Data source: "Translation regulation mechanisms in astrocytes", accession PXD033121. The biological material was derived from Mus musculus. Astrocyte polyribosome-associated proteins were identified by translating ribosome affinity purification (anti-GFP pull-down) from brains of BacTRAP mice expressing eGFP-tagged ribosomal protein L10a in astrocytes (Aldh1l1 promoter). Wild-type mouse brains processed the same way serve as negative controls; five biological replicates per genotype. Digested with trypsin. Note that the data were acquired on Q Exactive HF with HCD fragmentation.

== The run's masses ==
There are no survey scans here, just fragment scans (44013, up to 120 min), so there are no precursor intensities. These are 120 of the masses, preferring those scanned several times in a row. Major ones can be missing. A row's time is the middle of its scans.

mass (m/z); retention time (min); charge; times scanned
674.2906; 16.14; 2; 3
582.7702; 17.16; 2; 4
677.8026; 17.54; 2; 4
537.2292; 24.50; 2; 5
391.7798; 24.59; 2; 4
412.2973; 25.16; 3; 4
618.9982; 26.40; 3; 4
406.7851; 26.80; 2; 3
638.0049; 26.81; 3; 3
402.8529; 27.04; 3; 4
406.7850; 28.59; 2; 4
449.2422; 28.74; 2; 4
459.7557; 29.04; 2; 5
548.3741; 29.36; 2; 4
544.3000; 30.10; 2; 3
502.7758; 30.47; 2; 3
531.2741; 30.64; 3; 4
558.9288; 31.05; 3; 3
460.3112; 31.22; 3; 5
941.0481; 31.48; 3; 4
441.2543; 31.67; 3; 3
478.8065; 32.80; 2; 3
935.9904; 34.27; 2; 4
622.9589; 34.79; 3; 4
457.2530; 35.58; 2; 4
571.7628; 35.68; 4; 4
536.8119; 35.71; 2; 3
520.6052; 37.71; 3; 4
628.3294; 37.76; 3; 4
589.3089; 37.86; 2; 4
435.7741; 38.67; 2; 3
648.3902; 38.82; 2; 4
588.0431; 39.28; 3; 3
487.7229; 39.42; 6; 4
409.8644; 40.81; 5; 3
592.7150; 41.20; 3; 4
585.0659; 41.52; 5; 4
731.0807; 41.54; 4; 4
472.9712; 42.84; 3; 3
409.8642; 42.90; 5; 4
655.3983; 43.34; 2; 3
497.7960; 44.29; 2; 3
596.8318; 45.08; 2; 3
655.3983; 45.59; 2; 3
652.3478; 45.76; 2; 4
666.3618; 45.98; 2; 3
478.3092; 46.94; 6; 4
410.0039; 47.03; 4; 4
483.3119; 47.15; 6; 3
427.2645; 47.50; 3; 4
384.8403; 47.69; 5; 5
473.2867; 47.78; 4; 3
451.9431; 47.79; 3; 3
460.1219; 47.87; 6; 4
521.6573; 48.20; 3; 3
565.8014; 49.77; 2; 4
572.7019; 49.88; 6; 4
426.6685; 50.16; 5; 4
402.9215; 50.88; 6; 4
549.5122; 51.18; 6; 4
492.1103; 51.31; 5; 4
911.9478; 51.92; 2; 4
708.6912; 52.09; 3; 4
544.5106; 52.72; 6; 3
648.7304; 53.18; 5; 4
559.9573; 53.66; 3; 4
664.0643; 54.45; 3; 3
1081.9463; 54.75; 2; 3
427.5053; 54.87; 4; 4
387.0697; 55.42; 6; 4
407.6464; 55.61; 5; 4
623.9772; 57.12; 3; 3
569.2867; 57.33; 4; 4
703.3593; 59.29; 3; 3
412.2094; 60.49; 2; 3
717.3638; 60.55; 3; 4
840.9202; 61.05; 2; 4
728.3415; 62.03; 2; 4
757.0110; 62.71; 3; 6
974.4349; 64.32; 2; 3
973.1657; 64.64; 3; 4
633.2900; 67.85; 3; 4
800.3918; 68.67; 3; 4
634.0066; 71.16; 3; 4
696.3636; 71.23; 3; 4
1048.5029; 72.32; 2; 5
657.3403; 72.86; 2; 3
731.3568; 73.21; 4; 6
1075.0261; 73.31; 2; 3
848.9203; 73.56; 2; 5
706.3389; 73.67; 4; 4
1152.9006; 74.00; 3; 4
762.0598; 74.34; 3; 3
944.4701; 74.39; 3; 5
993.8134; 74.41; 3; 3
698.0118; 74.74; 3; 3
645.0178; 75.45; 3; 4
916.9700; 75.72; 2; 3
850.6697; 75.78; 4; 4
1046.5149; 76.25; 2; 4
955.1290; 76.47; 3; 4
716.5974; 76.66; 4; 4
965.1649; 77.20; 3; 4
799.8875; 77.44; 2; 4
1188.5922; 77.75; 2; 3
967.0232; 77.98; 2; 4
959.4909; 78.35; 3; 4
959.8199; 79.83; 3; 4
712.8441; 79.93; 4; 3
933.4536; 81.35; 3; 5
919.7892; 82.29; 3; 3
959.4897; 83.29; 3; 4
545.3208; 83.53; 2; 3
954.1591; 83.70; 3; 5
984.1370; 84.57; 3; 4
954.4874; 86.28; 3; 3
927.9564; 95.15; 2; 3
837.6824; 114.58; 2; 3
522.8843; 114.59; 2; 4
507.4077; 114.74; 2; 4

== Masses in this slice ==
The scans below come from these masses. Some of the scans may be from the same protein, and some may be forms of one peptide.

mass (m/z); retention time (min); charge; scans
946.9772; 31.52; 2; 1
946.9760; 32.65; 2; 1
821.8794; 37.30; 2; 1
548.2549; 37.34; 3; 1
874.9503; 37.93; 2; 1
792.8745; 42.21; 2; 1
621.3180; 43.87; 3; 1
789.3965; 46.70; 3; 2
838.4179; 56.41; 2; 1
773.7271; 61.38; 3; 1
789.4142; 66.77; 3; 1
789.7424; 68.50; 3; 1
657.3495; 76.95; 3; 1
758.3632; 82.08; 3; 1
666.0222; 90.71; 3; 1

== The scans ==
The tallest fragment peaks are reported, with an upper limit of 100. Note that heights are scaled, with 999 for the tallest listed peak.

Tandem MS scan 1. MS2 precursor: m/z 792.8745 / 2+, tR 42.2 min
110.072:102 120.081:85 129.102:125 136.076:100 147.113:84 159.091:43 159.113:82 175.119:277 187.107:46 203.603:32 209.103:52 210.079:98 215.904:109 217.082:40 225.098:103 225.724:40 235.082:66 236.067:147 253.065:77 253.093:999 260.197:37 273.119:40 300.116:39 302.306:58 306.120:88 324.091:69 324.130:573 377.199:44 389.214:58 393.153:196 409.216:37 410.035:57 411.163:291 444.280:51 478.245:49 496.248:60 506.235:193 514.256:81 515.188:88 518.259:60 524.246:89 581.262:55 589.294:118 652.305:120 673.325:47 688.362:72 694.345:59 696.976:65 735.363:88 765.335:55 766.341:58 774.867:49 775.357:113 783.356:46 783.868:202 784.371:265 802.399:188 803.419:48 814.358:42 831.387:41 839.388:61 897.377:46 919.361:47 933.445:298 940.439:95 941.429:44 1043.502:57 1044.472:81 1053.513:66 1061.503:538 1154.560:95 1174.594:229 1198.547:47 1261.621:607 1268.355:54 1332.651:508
Possible identities: {"DHASIQMNVAEVDR": "99%"}
From: Small ribosomal subunit protein eS21 (Rps21, Q9CQR2)
Peak labels: 253.093 (b2+), 1261.621 (y11+), 324.130 (b3+), 1061.503 (y9+), 1332.651 (y12+), 933.445 (y8+), 411.163 (b4+), 175.119 (y1+), 784.371 (precursor-H2O++ isotope), 1174.594 (y10+), 783.868 (precursor-H2O++), 393.153 (b4-H2O+), 506.235 (b5-H2O+), 802.399 (y7+), 652.305 (b6+), 589.294 (y5+), 225.098 (a2+), 110.072 (imm. H), 524.246 (b5+), 306.120 (b3-H2O+), 735.363 (y13++), 1044.472 (y9-NH3+), 688.362 (y6+), 235.082 (b2-H2O+), 518.259 (y4+), 496.248 (a5+), 389.214 (y3+), 1043.502 (y9-H2O+), 765.335 (b7-H2O+), 209.103 (internal-HA), 273.119 (y2-NH3+), 409.216 (internal-HASI)

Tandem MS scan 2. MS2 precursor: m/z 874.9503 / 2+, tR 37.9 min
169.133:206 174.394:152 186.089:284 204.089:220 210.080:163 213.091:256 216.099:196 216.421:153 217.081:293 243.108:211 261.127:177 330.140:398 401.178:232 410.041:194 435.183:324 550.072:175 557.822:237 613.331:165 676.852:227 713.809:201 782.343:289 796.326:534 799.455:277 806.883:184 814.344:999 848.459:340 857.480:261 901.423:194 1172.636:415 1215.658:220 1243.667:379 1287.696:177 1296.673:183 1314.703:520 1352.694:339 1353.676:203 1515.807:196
Possible identities: {"EAPVPRPTPQVAASGGQS": "90%"}
From: Serine/threonine-protein phosphatase 2A 56 kDa regulatory subunit beta isoform (Ppp2r5b, Q6PD28)
Peak labels: 1314.703 (b13+), 1172.636 (b11+), 330.140 (y4-H2O+), 1243.667 (b12+), 848.459 (b8+), 1352.694 (y14+), 435.183 (y5+), 217.081 (y2-NH3+), 676.852 (y14++), 243.108 (internal-GGQ), 1515.807 (b16+), 216.099 (y2-H2O+), 901.423 (y10+), 613.331 (b12-H2O++)

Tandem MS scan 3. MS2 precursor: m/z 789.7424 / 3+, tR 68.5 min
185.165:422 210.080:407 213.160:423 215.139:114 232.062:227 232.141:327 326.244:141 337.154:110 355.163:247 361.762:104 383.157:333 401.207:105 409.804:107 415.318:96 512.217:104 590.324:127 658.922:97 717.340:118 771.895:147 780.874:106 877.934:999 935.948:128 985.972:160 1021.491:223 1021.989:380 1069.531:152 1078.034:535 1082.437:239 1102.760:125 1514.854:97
Possible identities: {"IVLATDPDADRLAVAELQEN[+0.9840]GR": "85%"}
From: Glucose 1,6-bisphosphate synthase (Pgm2l1, Q8CAA7)
Peak labels: 877.934 (y16++), 1078.034 (y20++), 213.160 (b2+), 185.165 (a2+), 1021.989 (y19++ isotope), 232.141 (y2+), 1021.491 (y19++), 985.972 (y18++), 1069.531 (y10-H2O+), 771.895 (y14++), 326.244 (b3+)

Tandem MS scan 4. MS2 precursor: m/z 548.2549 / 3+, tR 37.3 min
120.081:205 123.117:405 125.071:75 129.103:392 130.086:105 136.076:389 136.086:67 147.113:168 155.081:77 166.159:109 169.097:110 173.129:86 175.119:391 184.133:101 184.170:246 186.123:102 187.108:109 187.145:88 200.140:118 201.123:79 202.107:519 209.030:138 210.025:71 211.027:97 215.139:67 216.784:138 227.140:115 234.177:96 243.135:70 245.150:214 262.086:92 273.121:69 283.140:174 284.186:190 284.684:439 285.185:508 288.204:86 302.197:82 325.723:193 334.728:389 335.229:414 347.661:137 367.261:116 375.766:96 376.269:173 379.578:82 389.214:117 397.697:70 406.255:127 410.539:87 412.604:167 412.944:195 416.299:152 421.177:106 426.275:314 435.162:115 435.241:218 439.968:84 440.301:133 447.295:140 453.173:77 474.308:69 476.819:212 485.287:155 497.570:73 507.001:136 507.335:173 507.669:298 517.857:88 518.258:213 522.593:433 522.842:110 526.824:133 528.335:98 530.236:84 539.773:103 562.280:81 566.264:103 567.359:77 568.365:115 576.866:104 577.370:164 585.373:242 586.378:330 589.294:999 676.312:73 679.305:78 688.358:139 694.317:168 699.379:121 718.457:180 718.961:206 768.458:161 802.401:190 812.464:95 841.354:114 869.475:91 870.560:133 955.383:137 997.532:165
Relative to scan 1, this peptide measures about 58.01 Da heavier. Recurring here: that scan's y1+, y3+, y4+, y5+, y6+ and y7+.
Possible identities: {"[+42.0106]-DHASIQM[+15.9949]NVAEVDR": "60%"}
From: Small ribosomal subunit protein eS21 (Rps21, Q9CQR2), if the peptide is right
Peak labels: 589.294 (y5+), 175.119 (y1+), 518.258 (y4+), 802.401 (y7+), 694.317 (b6+), 688.358 (y6+), 955.383 (b8+), 347.661 (b6++), 389.214 (y3+), 435.162 (b4-H2O+), 841.354 (b7+), 421.177 (b7++), 566.264 (b5+), 453.173 (b4+), 676.312 (b6-H2O+), 273.121 (y2-NH3+)

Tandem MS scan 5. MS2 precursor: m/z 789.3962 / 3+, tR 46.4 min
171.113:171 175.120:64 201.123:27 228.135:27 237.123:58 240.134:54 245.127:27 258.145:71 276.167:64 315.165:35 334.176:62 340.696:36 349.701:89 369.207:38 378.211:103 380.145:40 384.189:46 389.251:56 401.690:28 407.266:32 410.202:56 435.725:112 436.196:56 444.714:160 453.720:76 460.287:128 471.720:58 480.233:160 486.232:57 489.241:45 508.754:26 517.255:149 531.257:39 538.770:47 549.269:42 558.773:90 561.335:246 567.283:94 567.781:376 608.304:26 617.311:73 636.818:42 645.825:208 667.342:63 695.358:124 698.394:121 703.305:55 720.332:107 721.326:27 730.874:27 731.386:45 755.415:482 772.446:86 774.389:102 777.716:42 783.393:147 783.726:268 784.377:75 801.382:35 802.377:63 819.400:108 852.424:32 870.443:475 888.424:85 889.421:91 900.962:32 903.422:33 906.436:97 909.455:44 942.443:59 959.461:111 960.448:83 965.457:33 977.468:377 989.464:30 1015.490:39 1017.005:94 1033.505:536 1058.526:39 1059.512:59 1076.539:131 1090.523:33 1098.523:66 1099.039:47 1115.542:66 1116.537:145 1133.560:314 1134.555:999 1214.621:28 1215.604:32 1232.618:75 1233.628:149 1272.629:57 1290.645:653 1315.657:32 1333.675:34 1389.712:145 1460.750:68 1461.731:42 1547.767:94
Possible identities: {"FRVLAC[+57.0215]GGDGTVGWILDC[+57.0215]IEK": "30%"}
From: Diacylglycerol kinase beta (Dgkb, Q6NS52), if the peptide is right
Peak labels: 1134.555 (b11+), 1290.645 (b13+), 1033.505 (b10+), 567.781 (b11++), 1133.560 (y9+), 783.726 (precursor-NH3+++), 645.825 (b13++), 480.233 (b9-NH3++), 1233.628 (b12+), 517.255 (b10++), 783.393 (precursor-H2O+++), 1116.537 (b11-H2O+), 1076.539 (y8+), 567.283 (y9++), 558.773 (b11-H2O++), 1232.618 (y10+), 617.311 (b12++), 258.145 (y2-H2O+), 1115.542 (y9-H2O+), 667.342 (y11++), 1059.512 (y8-NH3+), 1272.629 (b13-H2O+), 538.770 (y8++), 909.455 (b17++), 549.269 (y4+), 636.818 (b13-H2O++), 531.257 (y4-H2O+), 1058.526 (y8-H2O+), 1015.490 (b10-H2O+), 801.382 (y15-H2O++), 315.165 (internal-GTVG), 1333.675 (y11+), 1215.604 (b12-H2O+), 1315.657 (y11-H2O+), 989.464 (b18++), 1214.621 (y10-H2O+), 201.123 (internal-TV), 608.304 (b12-H2O++)

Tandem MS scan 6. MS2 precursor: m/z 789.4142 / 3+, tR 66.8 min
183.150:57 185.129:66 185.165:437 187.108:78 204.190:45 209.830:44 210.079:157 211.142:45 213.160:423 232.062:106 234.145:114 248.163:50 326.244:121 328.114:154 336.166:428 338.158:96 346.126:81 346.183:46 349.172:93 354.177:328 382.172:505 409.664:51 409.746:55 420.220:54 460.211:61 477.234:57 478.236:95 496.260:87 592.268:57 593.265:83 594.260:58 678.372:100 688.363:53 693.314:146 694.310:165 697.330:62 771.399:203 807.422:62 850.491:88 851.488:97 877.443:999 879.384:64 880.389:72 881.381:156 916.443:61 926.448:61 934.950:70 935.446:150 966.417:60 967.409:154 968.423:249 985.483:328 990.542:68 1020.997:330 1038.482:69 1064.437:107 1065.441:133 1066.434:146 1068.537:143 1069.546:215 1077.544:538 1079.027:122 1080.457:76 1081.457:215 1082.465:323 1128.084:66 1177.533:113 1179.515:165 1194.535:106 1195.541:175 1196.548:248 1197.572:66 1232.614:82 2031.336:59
Against scan 3, the neutral mass is about 0.98 Da lighter. The peaks in common include scan 3's b2+ and b3+. Shifted by that mass, divided by the ion's charge: that scan's y14++ to 771.399, y16++ to 877.443, y18++ to 985.483, y19++ to 1020.997, y20++ to 1077.544.
Possible identities: {"IVLATDPDADRLAVAELQENGR": "90%"}
From: Glucose 1,6-bisphosphate synthase (Pgm2l1, Q8CAA7)
Peak labels: 877.443 (y16++), 1077.544 (y20++), 185.165 (a2+), 213.160 (b2+), 1020.997 (y19++), 985.483 (y18++), 771.399 (y14++), 328.114 (internal-DPD), 935.446 (y17++ isotope), 1068.537 (y10-H2O+), 326.244 (b3+), 678.372 (y12++), 934.950 (y17++), 807.422 (b8-H2O+), 926.448 (y17-NH3++), 916.443 (y8+), 346.183 (y3+)

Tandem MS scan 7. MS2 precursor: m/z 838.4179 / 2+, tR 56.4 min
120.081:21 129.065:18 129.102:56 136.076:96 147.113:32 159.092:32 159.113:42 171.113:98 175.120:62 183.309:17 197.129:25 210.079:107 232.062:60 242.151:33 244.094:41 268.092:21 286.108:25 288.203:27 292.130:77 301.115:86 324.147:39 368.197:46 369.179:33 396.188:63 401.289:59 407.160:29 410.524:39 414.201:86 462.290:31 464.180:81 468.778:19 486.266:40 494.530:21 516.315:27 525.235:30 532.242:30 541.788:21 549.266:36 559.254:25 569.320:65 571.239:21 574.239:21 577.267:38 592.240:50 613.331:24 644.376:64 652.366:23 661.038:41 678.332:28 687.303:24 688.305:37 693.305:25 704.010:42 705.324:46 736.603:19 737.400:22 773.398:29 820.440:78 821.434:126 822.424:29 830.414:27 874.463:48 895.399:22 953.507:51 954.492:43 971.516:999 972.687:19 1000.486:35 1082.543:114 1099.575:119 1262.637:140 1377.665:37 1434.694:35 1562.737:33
Possible identities: {"IGAGDYQPTEQDILR": "99%"}
From: Guanine nucleotide-binding protein G(o) subunit alpha (Gnao1, P18872)
Peak labels: 971.516 (y8+), 1262.637 (y10+), 1099.575 (y9+), 1082.543 (y9-NH3+), 171.113 (b2+), 136.076 (imm. Y), 414.201 (b5+), 301.115 (internal-GAGD), 464.180 (internal-GDYQ), 292.130 (internal-YQ), 644.376 (y5+), 396.188 (b5-H2O+), 175.120 (y1+), 401.289 (y3+), 953.507 (y8-H2O+), 874.463 (y7+), 705.324 (b7+), 954.492 (y8-NH3+), 244.094 (internal-QD), 486.266 (y8++), 577.267 (b6+), 1377.665 (y11+), 688.305 (b7-NH3+), 549.266 (a6+), 1434.694 (y12+), 1562.737 (y14+), 242.151 (b3+), 407.160 (internal-DYQ), 288.203 (y2+), 516.315 (y4+), 559.254 (b6-H2O+), 687.303 (b7-H2O+), 541.788 (y9-NH3++), 571.239 (internal-PTEQD), 129.065 (internal-GA)

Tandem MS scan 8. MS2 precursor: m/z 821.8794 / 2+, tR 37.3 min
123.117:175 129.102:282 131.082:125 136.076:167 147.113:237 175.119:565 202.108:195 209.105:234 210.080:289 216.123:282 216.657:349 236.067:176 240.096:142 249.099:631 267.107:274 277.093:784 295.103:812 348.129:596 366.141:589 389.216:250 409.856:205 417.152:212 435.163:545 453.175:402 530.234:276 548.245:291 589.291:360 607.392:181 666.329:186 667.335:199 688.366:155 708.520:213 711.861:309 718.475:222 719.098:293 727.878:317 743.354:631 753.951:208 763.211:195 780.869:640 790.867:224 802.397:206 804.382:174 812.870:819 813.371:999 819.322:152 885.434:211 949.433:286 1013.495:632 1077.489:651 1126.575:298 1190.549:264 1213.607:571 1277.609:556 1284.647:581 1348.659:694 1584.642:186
Compared with scan 1, the neutral mass is about 58.01 Da heavier. Shared peaks include that scan's y1+, y3+, y5+, y6+ and y7+.
Possible identities: {"[+42.0106]-DHASIQM[+15.9949]NVAEVDR": "90%"}
From: Small ribosomal subunit protein eS21 (Rps21, Q9CQR2)
Peak labels: 813.371 (precursor-NH3++), 812.870 (precursor-H2O++), 295.103 (b2+), 277.093 (b2-H2O+), 1348.659 (y12+), 1077.489 (y9+), 1013.495 (y9-CH4SO+), 743.354 (y13++), 348.129 (b3-H2O+), 366.141 (b3+), 1284.647 (y12-CH4SO+), 175.119 (y1+), 1277.609 (y11+), 435.163 (b4-H2O+), 453.175 (b4+), 589.291 (y5+), 548.245 (b5-H2O+), 949.433 (y8+), 267.107 (a2+), 1190.549 (b11-CH4SO+), 389.216 (y3+), 209.105 (internal-HA), 802.397 (y7+), 666.329 (y12-NH3++), 688.366 (y6+)

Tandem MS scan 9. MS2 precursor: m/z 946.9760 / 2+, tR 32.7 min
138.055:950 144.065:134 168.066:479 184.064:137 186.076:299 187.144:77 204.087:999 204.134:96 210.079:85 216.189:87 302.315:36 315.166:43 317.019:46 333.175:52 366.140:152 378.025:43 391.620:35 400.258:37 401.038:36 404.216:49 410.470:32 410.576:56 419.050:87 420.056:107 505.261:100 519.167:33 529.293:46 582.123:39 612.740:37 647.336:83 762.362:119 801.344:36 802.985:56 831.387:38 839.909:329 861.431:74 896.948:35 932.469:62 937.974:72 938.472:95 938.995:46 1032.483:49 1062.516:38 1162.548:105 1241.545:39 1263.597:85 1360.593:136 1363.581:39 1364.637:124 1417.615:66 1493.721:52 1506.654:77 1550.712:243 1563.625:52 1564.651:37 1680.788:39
Possible identities: {"TLKGETTTEAVDAATAE[+57.0215]K": "45%", "TLKGETTTEAVDAATAEK[+57.0215]": "30%"}
From: Immunoglobulin G-binding protein G (spg, P06654, Streptococcus sp.), a common contaminant, if the peptide is right
Peak labels for the first candidate: 839.909 (y16++), 1550.712 (y15+), 1364.637 (y13+), 762.362 (y7+), 1162.548 (y11+), 505.261 (y4+), 938.472 (precursor-NH3++), 1263.597 (y12+), 647.336 (y6+), 187.144 (a2+), 861.431 (y8+), 937.974 (precursor-H2O++), 932.469 (y9+), 333.175 (y2+), 1493.721 (y14+), 404.216 (y3+), 529.293 (b5+), 315.166 (y2-H2O+), 831.387 (y16-NH3++), 400.258 (b4+)

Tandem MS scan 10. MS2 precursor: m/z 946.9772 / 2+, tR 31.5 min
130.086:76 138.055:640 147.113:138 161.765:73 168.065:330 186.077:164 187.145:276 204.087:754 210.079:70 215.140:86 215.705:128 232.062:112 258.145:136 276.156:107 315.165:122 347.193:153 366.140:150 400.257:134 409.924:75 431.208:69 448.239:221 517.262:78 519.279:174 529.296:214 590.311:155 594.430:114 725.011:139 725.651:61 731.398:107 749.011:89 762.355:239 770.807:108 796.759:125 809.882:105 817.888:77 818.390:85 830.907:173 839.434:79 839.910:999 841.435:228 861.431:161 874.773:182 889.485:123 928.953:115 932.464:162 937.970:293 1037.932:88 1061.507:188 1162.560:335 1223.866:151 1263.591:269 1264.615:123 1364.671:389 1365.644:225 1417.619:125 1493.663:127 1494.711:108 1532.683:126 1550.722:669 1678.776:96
Possible identities: {"TLKGETTTEAVD[+57.0215]AATAEK": "90%"}
From: Immunoglobulin G-binding protein G (spg, P06654, Streptococcus sp.), a common contaminant
Peak labels: 839.910 (y16++), 1550.722 (y15+), 1364.671 (y13+), 1162.560 (y11+), 937.970 (precursor-H2O++), 187.145 (a2+), 1263.591 (y12+), 762.355 (y7+), 448.239 (y4+), 529.296 (b5+), 1061.507 (y10+), 519.279 (y5+), 830.907 (y16-H2O++), 932.464 (y9+), 861.431 (y8+), 590.311 (y6+), 347.193 (y3+), 147.113 (y1+), 258.145 (y2-H2O+), 400.257 (b4+), 1532.683 (y15-H2O+), 315.165 (internal-KGE), 731.398 (b7+), 276.156 (y2+), 215.140 (b2+), 130.086 (y1-NH3+), 431.208 (y4-NH3+)

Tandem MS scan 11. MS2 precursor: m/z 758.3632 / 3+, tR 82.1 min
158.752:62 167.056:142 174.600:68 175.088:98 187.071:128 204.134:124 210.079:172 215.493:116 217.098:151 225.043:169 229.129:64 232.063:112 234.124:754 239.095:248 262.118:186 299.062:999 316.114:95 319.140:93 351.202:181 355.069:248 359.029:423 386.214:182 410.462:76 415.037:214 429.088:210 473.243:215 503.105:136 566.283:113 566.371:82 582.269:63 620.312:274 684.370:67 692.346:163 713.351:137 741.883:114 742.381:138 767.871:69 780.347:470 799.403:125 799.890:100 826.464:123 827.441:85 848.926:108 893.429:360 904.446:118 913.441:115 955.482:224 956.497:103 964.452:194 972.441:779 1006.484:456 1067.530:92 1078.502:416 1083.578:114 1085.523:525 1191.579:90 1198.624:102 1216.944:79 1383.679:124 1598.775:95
Possible identities: {"NFGEEVDDGNLKELFSQFGK": "99%"}
From: Polyadenylate-binding protein (Pabpc4, Q6PHQ9)
Peak labels: 234.124 (a2+), 1006.484 (y18++), 955.482 (y8+), 262.118 (b2+), 351.202 (y3+), 742.381 (y13++ isotope), 713.351 (y6+), 799.403 (y14++), 204.134 (y2+), 904.446 (y16-H2O++), 913.441 (y16++), 741.883 (y13++), 1083.578 (y9+), 566.283 (y5+), 848.926 (y15++), 316.114 (internal-GEE), 319.140 (b3+), 684.370 (y12++)

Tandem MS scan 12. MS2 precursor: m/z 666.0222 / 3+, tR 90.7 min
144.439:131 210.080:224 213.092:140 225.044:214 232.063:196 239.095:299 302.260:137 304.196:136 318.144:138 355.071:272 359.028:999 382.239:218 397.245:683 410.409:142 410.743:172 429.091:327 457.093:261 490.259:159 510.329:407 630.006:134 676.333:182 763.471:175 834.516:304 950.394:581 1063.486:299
Possible identities: {"[+26.0157]-ISLGLPVGAVINC[+57.0215]ADNTGAK": "40%"}
From: Large ribosomal subunit protein uL14 (Rpl23, P62830), if the peptide is right
Peak labels: 397.245 (b4+), 950.394 (y9+), 510.329 (b5+), 834.516 (b9+), 1063.486 (y10+), 676.333 (y7+), 763.471 (b8+), 490.259 (y5+)

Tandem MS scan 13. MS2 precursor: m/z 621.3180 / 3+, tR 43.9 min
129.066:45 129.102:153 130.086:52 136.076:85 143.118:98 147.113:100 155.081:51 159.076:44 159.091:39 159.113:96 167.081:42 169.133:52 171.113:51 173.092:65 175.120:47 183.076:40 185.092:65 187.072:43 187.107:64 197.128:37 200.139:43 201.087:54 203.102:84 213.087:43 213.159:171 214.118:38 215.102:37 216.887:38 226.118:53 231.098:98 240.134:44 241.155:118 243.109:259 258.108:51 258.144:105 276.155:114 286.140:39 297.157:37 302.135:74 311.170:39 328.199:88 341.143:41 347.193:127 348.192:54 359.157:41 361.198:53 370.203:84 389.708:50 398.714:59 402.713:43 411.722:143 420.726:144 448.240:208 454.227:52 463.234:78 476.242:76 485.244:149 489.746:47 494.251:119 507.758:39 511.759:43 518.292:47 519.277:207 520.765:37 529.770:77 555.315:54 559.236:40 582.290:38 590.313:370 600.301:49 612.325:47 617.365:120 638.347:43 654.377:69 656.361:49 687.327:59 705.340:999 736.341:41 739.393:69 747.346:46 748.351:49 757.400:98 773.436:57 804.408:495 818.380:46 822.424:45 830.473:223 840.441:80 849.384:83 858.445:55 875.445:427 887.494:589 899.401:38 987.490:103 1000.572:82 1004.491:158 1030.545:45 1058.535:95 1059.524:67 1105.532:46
Against scan 10, this peptide measures about 31.01 Da lighter. Recurring here: scan 10's y1+, y2+, y3+, y4+, y5+ and y6+.
Possible identities: {"[+26.0157]-TLKGETTTEAVDAATAEK": "65%"}
From: Immunoglobulin G-binding protein G (spg, P06654, Streptococcus sp.), a common contaminant, if the peptide is right
Peak labels: 705.340 (y7+), 804.408 (y8+), 875.445 (y9+), 590.313 (y6+), 448.240 (y4+), 519.277 (y5+), 213.159 (a2+), 1004.491 (y10+), 129.102 (y1-H2O+), 485.244 (b9-H2O++), 420.726 (b8-H2O++), 347.193 (y3+), 494.251 (b9++), 241.155 (b2+), 276.155 (y2+), 258.144 (y2-H2O+), 987.490 (b9+), 147.113 (y1+), 143.118 (internal-AV-CO), 757.400 (b7+), 231.098 (internal-ET), 1058.535 (b10+), 203.102 (internal-TT), 370.203 (b7-H2O++), 840.441 (b8-H2O+), 529.770 (b10++), 302.135 (internal-TEA), 739.393 (b7-H2O+), 185.092 (internal-TT-H2O), 173.092 (internal-AT), 187.107 (internal-VD-CO), 687.327 (y7-H2O+), 858.445 (b8+), 555.315 (b5+), 201.087 (internal-EA), 130.086 (y1-NH3+), 155.081 (internal-AT-H2O), 171.113 (internal-AV), 258.108 (internal-DAA), 656.361 (b6+), 1105.532 (y11+), 747.346 (y15++), 1030.545 (a10+), 159.076 (internal-GE-CO), 213.087 (internal-ET-H2O), 187.072 (internal-GE), 638.347 (b6-H2O+), 402.713 (y8++), 359.157 (internal-DAAT), 183.076 (internal-EA-H2O), 286.140 (internal-AVD), 215.102 (internal-VD), 520.765 (b10-H2O++)

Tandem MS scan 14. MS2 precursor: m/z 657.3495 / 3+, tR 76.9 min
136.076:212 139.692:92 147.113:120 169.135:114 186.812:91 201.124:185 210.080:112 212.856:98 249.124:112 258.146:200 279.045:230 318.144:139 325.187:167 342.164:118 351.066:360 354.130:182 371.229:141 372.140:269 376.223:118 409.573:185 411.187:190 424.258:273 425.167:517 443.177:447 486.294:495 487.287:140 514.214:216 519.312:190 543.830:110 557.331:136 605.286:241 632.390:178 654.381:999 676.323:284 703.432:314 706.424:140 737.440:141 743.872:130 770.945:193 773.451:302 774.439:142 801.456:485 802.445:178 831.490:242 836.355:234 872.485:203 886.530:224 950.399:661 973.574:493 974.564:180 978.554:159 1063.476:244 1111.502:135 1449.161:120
Possible identities: {"ISLGLPVGAVINC[+57.0215]ADNTGAK": "99%"}
From: Large ribosomal subunit protein uL14 (Rpl23, P62830)
Peak labels: 950.399 (y9+), 676.323 (y7+), 424.258 (internal-PVGAV), 1063.476 (y10+), 605.286 (y6+), 836.355 (y8+), 258.146 (y3-NH3+), 201.124 (b2+), 325.187 (internal-PVGA), 371.229 (b4+), 743.872 (y15++), 147.113 (y1+), 376.223 (y4+)
Probable co-eluting peptide: TSFFQALGITTK, charge 2, m/z 657.36; its peaks: 519.312 (y5+), 703.432 (y7+), 831.490 (y8+), 978.554 (y9+)

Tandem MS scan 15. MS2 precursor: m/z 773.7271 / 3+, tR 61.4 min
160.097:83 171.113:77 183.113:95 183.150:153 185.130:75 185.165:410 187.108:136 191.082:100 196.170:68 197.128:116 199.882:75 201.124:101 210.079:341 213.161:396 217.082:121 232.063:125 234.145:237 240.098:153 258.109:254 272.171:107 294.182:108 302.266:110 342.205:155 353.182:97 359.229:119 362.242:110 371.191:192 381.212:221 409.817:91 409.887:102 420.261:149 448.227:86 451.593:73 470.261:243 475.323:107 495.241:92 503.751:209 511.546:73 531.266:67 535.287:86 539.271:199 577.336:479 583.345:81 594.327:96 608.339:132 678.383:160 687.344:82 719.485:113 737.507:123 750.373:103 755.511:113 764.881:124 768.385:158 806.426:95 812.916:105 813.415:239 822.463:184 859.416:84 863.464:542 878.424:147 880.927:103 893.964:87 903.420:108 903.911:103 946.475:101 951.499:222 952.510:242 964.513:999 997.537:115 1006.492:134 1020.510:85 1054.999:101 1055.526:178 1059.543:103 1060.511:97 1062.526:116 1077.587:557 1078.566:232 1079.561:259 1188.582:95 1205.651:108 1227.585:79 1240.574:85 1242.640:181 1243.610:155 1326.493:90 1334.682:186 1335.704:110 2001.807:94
Possible identities: {"KGIVDQSQQAYQEAFEISKK + a sodium ion in place of a proton (+21.982 Da) (site open)": "90%"}
From: 14-3-3 protein zeta/delta (Ywhaz, P63101)
Peak labels: 1079.561 (y9+), 952.510 (y8+ isotope), 951.499 (y8+), 503.751 (b9++), 539.271 (b10++), 822.463 (y7+), 1242.640 (y10+), 878.424 (b8+), 1006.492 (b9+), 1062.526 (y9-NH3+), 362.242 (y3+), 475.323 (y4+), 750.373 (b7+), 1060.511 (b10-NH3+), 495.241 (b9-NH3++), 535.287 (b5+), 1240.574 (b11+)

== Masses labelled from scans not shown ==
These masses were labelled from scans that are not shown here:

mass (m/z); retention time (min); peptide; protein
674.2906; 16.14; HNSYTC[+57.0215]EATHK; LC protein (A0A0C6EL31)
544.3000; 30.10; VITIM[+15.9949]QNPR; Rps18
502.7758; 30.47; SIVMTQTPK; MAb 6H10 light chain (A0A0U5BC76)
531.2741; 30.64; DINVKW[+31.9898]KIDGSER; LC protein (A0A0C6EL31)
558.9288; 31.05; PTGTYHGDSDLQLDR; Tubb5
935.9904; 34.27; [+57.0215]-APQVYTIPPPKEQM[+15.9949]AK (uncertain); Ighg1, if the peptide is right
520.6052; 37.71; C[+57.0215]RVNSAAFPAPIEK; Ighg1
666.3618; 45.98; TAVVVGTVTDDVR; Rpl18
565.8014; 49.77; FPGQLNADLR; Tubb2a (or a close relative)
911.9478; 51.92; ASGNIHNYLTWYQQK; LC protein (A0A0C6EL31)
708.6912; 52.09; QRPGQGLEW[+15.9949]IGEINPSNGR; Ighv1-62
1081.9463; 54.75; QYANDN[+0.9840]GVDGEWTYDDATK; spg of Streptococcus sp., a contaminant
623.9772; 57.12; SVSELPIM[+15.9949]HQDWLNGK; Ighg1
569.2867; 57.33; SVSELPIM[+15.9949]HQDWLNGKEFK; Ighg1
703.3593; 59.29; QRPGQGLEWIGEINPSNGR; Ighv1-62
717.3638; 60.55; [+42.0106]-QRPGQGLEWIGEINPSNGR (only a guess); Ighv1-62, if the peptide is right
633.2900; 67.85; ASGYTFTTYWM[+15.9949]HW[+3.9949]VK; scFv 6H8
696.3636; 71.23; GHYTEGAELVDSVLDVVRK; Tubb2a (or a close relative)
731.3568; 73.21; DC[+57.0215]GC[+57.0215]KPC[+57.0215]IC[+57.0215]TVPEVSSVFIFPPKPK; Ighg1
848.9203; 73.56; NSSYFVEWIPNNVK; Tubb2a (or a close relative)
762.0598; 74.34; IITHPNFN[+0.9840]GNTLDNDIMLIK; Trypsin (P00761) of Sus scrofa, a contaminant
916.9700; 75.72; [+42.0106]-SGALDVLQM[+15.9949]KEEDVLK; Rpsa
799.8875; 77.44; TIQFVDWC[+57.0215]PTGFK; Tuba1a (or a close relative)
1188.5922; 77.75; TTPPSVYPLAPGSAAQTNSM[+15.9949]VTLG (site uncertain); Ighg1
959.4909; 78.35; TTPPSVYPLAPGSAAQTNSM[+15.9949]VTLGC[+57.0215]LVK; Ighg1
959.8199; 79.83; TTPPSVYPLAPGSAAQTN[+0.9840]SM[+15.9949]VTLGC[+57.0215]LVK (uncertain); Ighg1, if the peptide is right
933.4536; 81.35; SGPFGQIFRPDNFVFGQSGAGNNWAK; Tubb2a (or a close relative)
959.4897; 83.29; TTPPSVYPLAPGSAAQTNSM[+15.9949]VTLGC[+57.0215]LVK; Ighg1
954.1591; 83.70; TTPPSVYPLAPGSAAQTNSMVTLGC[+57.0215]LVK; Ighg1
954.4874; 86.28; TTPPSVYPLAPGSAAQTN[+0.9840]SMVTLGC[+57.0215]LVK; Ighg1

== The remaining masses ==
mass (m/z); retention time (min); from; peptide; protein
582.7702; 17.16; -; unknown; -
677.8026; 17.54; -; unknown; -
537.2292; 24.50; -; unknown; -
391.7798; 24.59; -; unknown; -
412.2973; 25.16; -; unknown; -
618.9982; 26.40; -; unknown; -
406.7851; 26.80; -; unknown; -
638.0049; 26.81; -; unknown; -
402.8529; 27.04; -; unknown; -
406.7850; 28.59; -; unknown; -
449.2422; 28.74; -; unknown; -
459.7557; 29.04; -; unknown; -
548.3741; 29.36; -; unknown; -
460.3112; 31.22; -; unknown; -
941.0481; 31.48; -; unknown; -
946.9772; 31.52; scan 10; TLKGETTTEAVD[+57.0215]AATAEK; spg of Streptococcus sp., a contaminant
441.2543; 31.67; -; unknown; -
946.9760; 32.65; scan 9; TLKGETTTEAVDAATAE[+57.0215]K (only a guess); spg of Streptococcus sp., a contaminant, if the peptide is right
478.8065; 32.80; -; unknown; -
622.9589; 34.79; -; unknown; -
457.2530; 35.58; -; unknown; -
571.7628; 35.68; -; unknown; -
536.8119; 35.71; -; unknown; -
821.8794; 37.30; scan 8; [+42.0106]-DHASIQM[+15.9949]NVAEVDR; Rps21
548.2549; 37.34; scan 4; [+42.0106]-DHASIQM[+15.9949]NVAEVDR (uncertain); Rps21, if the peptide is right
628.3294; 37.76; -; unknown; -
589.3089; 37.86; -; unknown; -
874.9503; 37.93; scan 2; EAPVPRPTPQVAASGGQS; Ppp2r5b
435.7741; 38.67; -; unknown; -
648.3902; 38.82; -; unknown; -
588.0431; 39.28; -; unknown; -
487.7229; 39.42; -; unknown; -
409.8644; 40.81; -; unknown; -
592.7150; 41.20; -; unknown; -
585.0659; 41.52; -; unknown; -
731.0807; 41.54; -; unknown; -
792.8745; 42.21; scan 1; DHASIQMNVAEVDR; Rps21
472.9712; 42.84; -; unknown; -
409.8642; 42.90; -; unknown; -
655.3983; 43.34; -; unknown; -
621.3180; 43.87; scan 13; [+26.0157]-TLKGETTTEAVDAATAEK (uncertain); spg of Streptococcus sp., a contaminant, if the peptide is right
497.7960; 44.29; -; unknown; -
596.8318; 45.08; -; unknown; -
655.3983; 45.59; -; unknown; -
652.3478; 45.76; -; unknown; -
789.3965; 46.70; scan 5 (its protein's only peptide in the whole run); FRVLAC[+57.0215]GGDGTVGWILDC[+57.0215]IEK (only a guess); Dgkb, if the peptide is right (rests on one peptide)
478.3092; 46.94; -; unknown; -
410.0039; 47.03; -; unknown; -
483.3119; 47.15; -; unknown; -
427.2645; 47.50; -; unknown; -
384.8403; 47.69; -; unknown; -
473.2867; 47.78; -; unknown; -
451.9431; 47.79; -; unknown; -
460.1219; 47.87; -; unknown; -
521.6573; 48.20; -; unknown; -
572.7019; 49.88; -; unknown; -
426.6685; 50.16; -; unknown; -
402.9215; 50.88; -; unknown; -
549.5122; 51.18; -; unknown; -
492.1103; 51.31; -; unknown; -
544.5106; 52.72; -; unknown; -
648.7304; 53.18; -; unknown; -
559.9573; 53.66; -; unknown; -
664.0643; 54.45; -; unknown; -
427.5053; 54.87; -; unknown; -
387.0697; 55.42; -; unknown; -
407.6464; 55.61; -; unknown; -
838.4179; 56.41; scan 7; IGAGDYQPTEQDILR; Gnao1
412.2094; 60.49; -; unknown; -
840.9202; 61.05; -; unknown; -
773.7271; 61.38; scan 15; KGIVDQSQQAYQEAFEISKK, carrying a sodium ion in place of a proton (+21.982 Da) at an undetermined site; Ywhaz
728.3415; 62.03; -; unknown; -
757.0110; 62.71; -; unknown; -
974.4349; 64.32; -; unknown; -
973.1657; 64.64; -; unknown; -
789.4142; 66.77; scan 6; IVLATDPDADRLAVAELQENGR; Pgm2l1
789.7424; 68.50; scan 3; IVLATDPDADRLAVAELQEN[+0.9840]GR; Pgm2l1
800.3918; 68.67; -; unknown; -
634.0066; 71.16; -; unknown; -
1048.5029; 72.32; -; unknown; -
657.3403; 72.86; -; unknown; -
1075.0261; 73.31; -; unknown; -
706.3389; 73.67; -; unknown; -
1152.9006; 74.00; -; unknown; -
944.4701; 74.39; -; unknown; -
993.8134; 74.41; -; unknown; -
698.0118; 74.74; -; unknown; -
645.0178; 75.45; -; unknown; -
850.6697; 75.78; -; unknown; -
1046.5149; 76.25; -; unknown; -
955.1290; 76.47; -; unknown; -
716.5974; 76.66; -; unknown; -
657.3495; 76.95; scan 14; ISLGLPVGAVINC[+57.0215]ADNTGAK; Rpl23
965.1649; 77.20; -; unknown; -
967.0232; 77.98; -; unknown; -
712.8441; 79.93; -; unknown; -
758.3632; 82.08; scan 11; NFGEEVDDGNLKELFSQFGK; Pabpc4
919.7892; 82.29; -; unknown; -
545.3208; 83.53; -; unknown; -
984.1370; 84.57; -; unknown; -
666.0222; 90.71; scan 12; [+26.0157]-ISLGLPVGAVINC[+57.0215]ADNTGAK (only a guess); Rpl23, if the peptide is right
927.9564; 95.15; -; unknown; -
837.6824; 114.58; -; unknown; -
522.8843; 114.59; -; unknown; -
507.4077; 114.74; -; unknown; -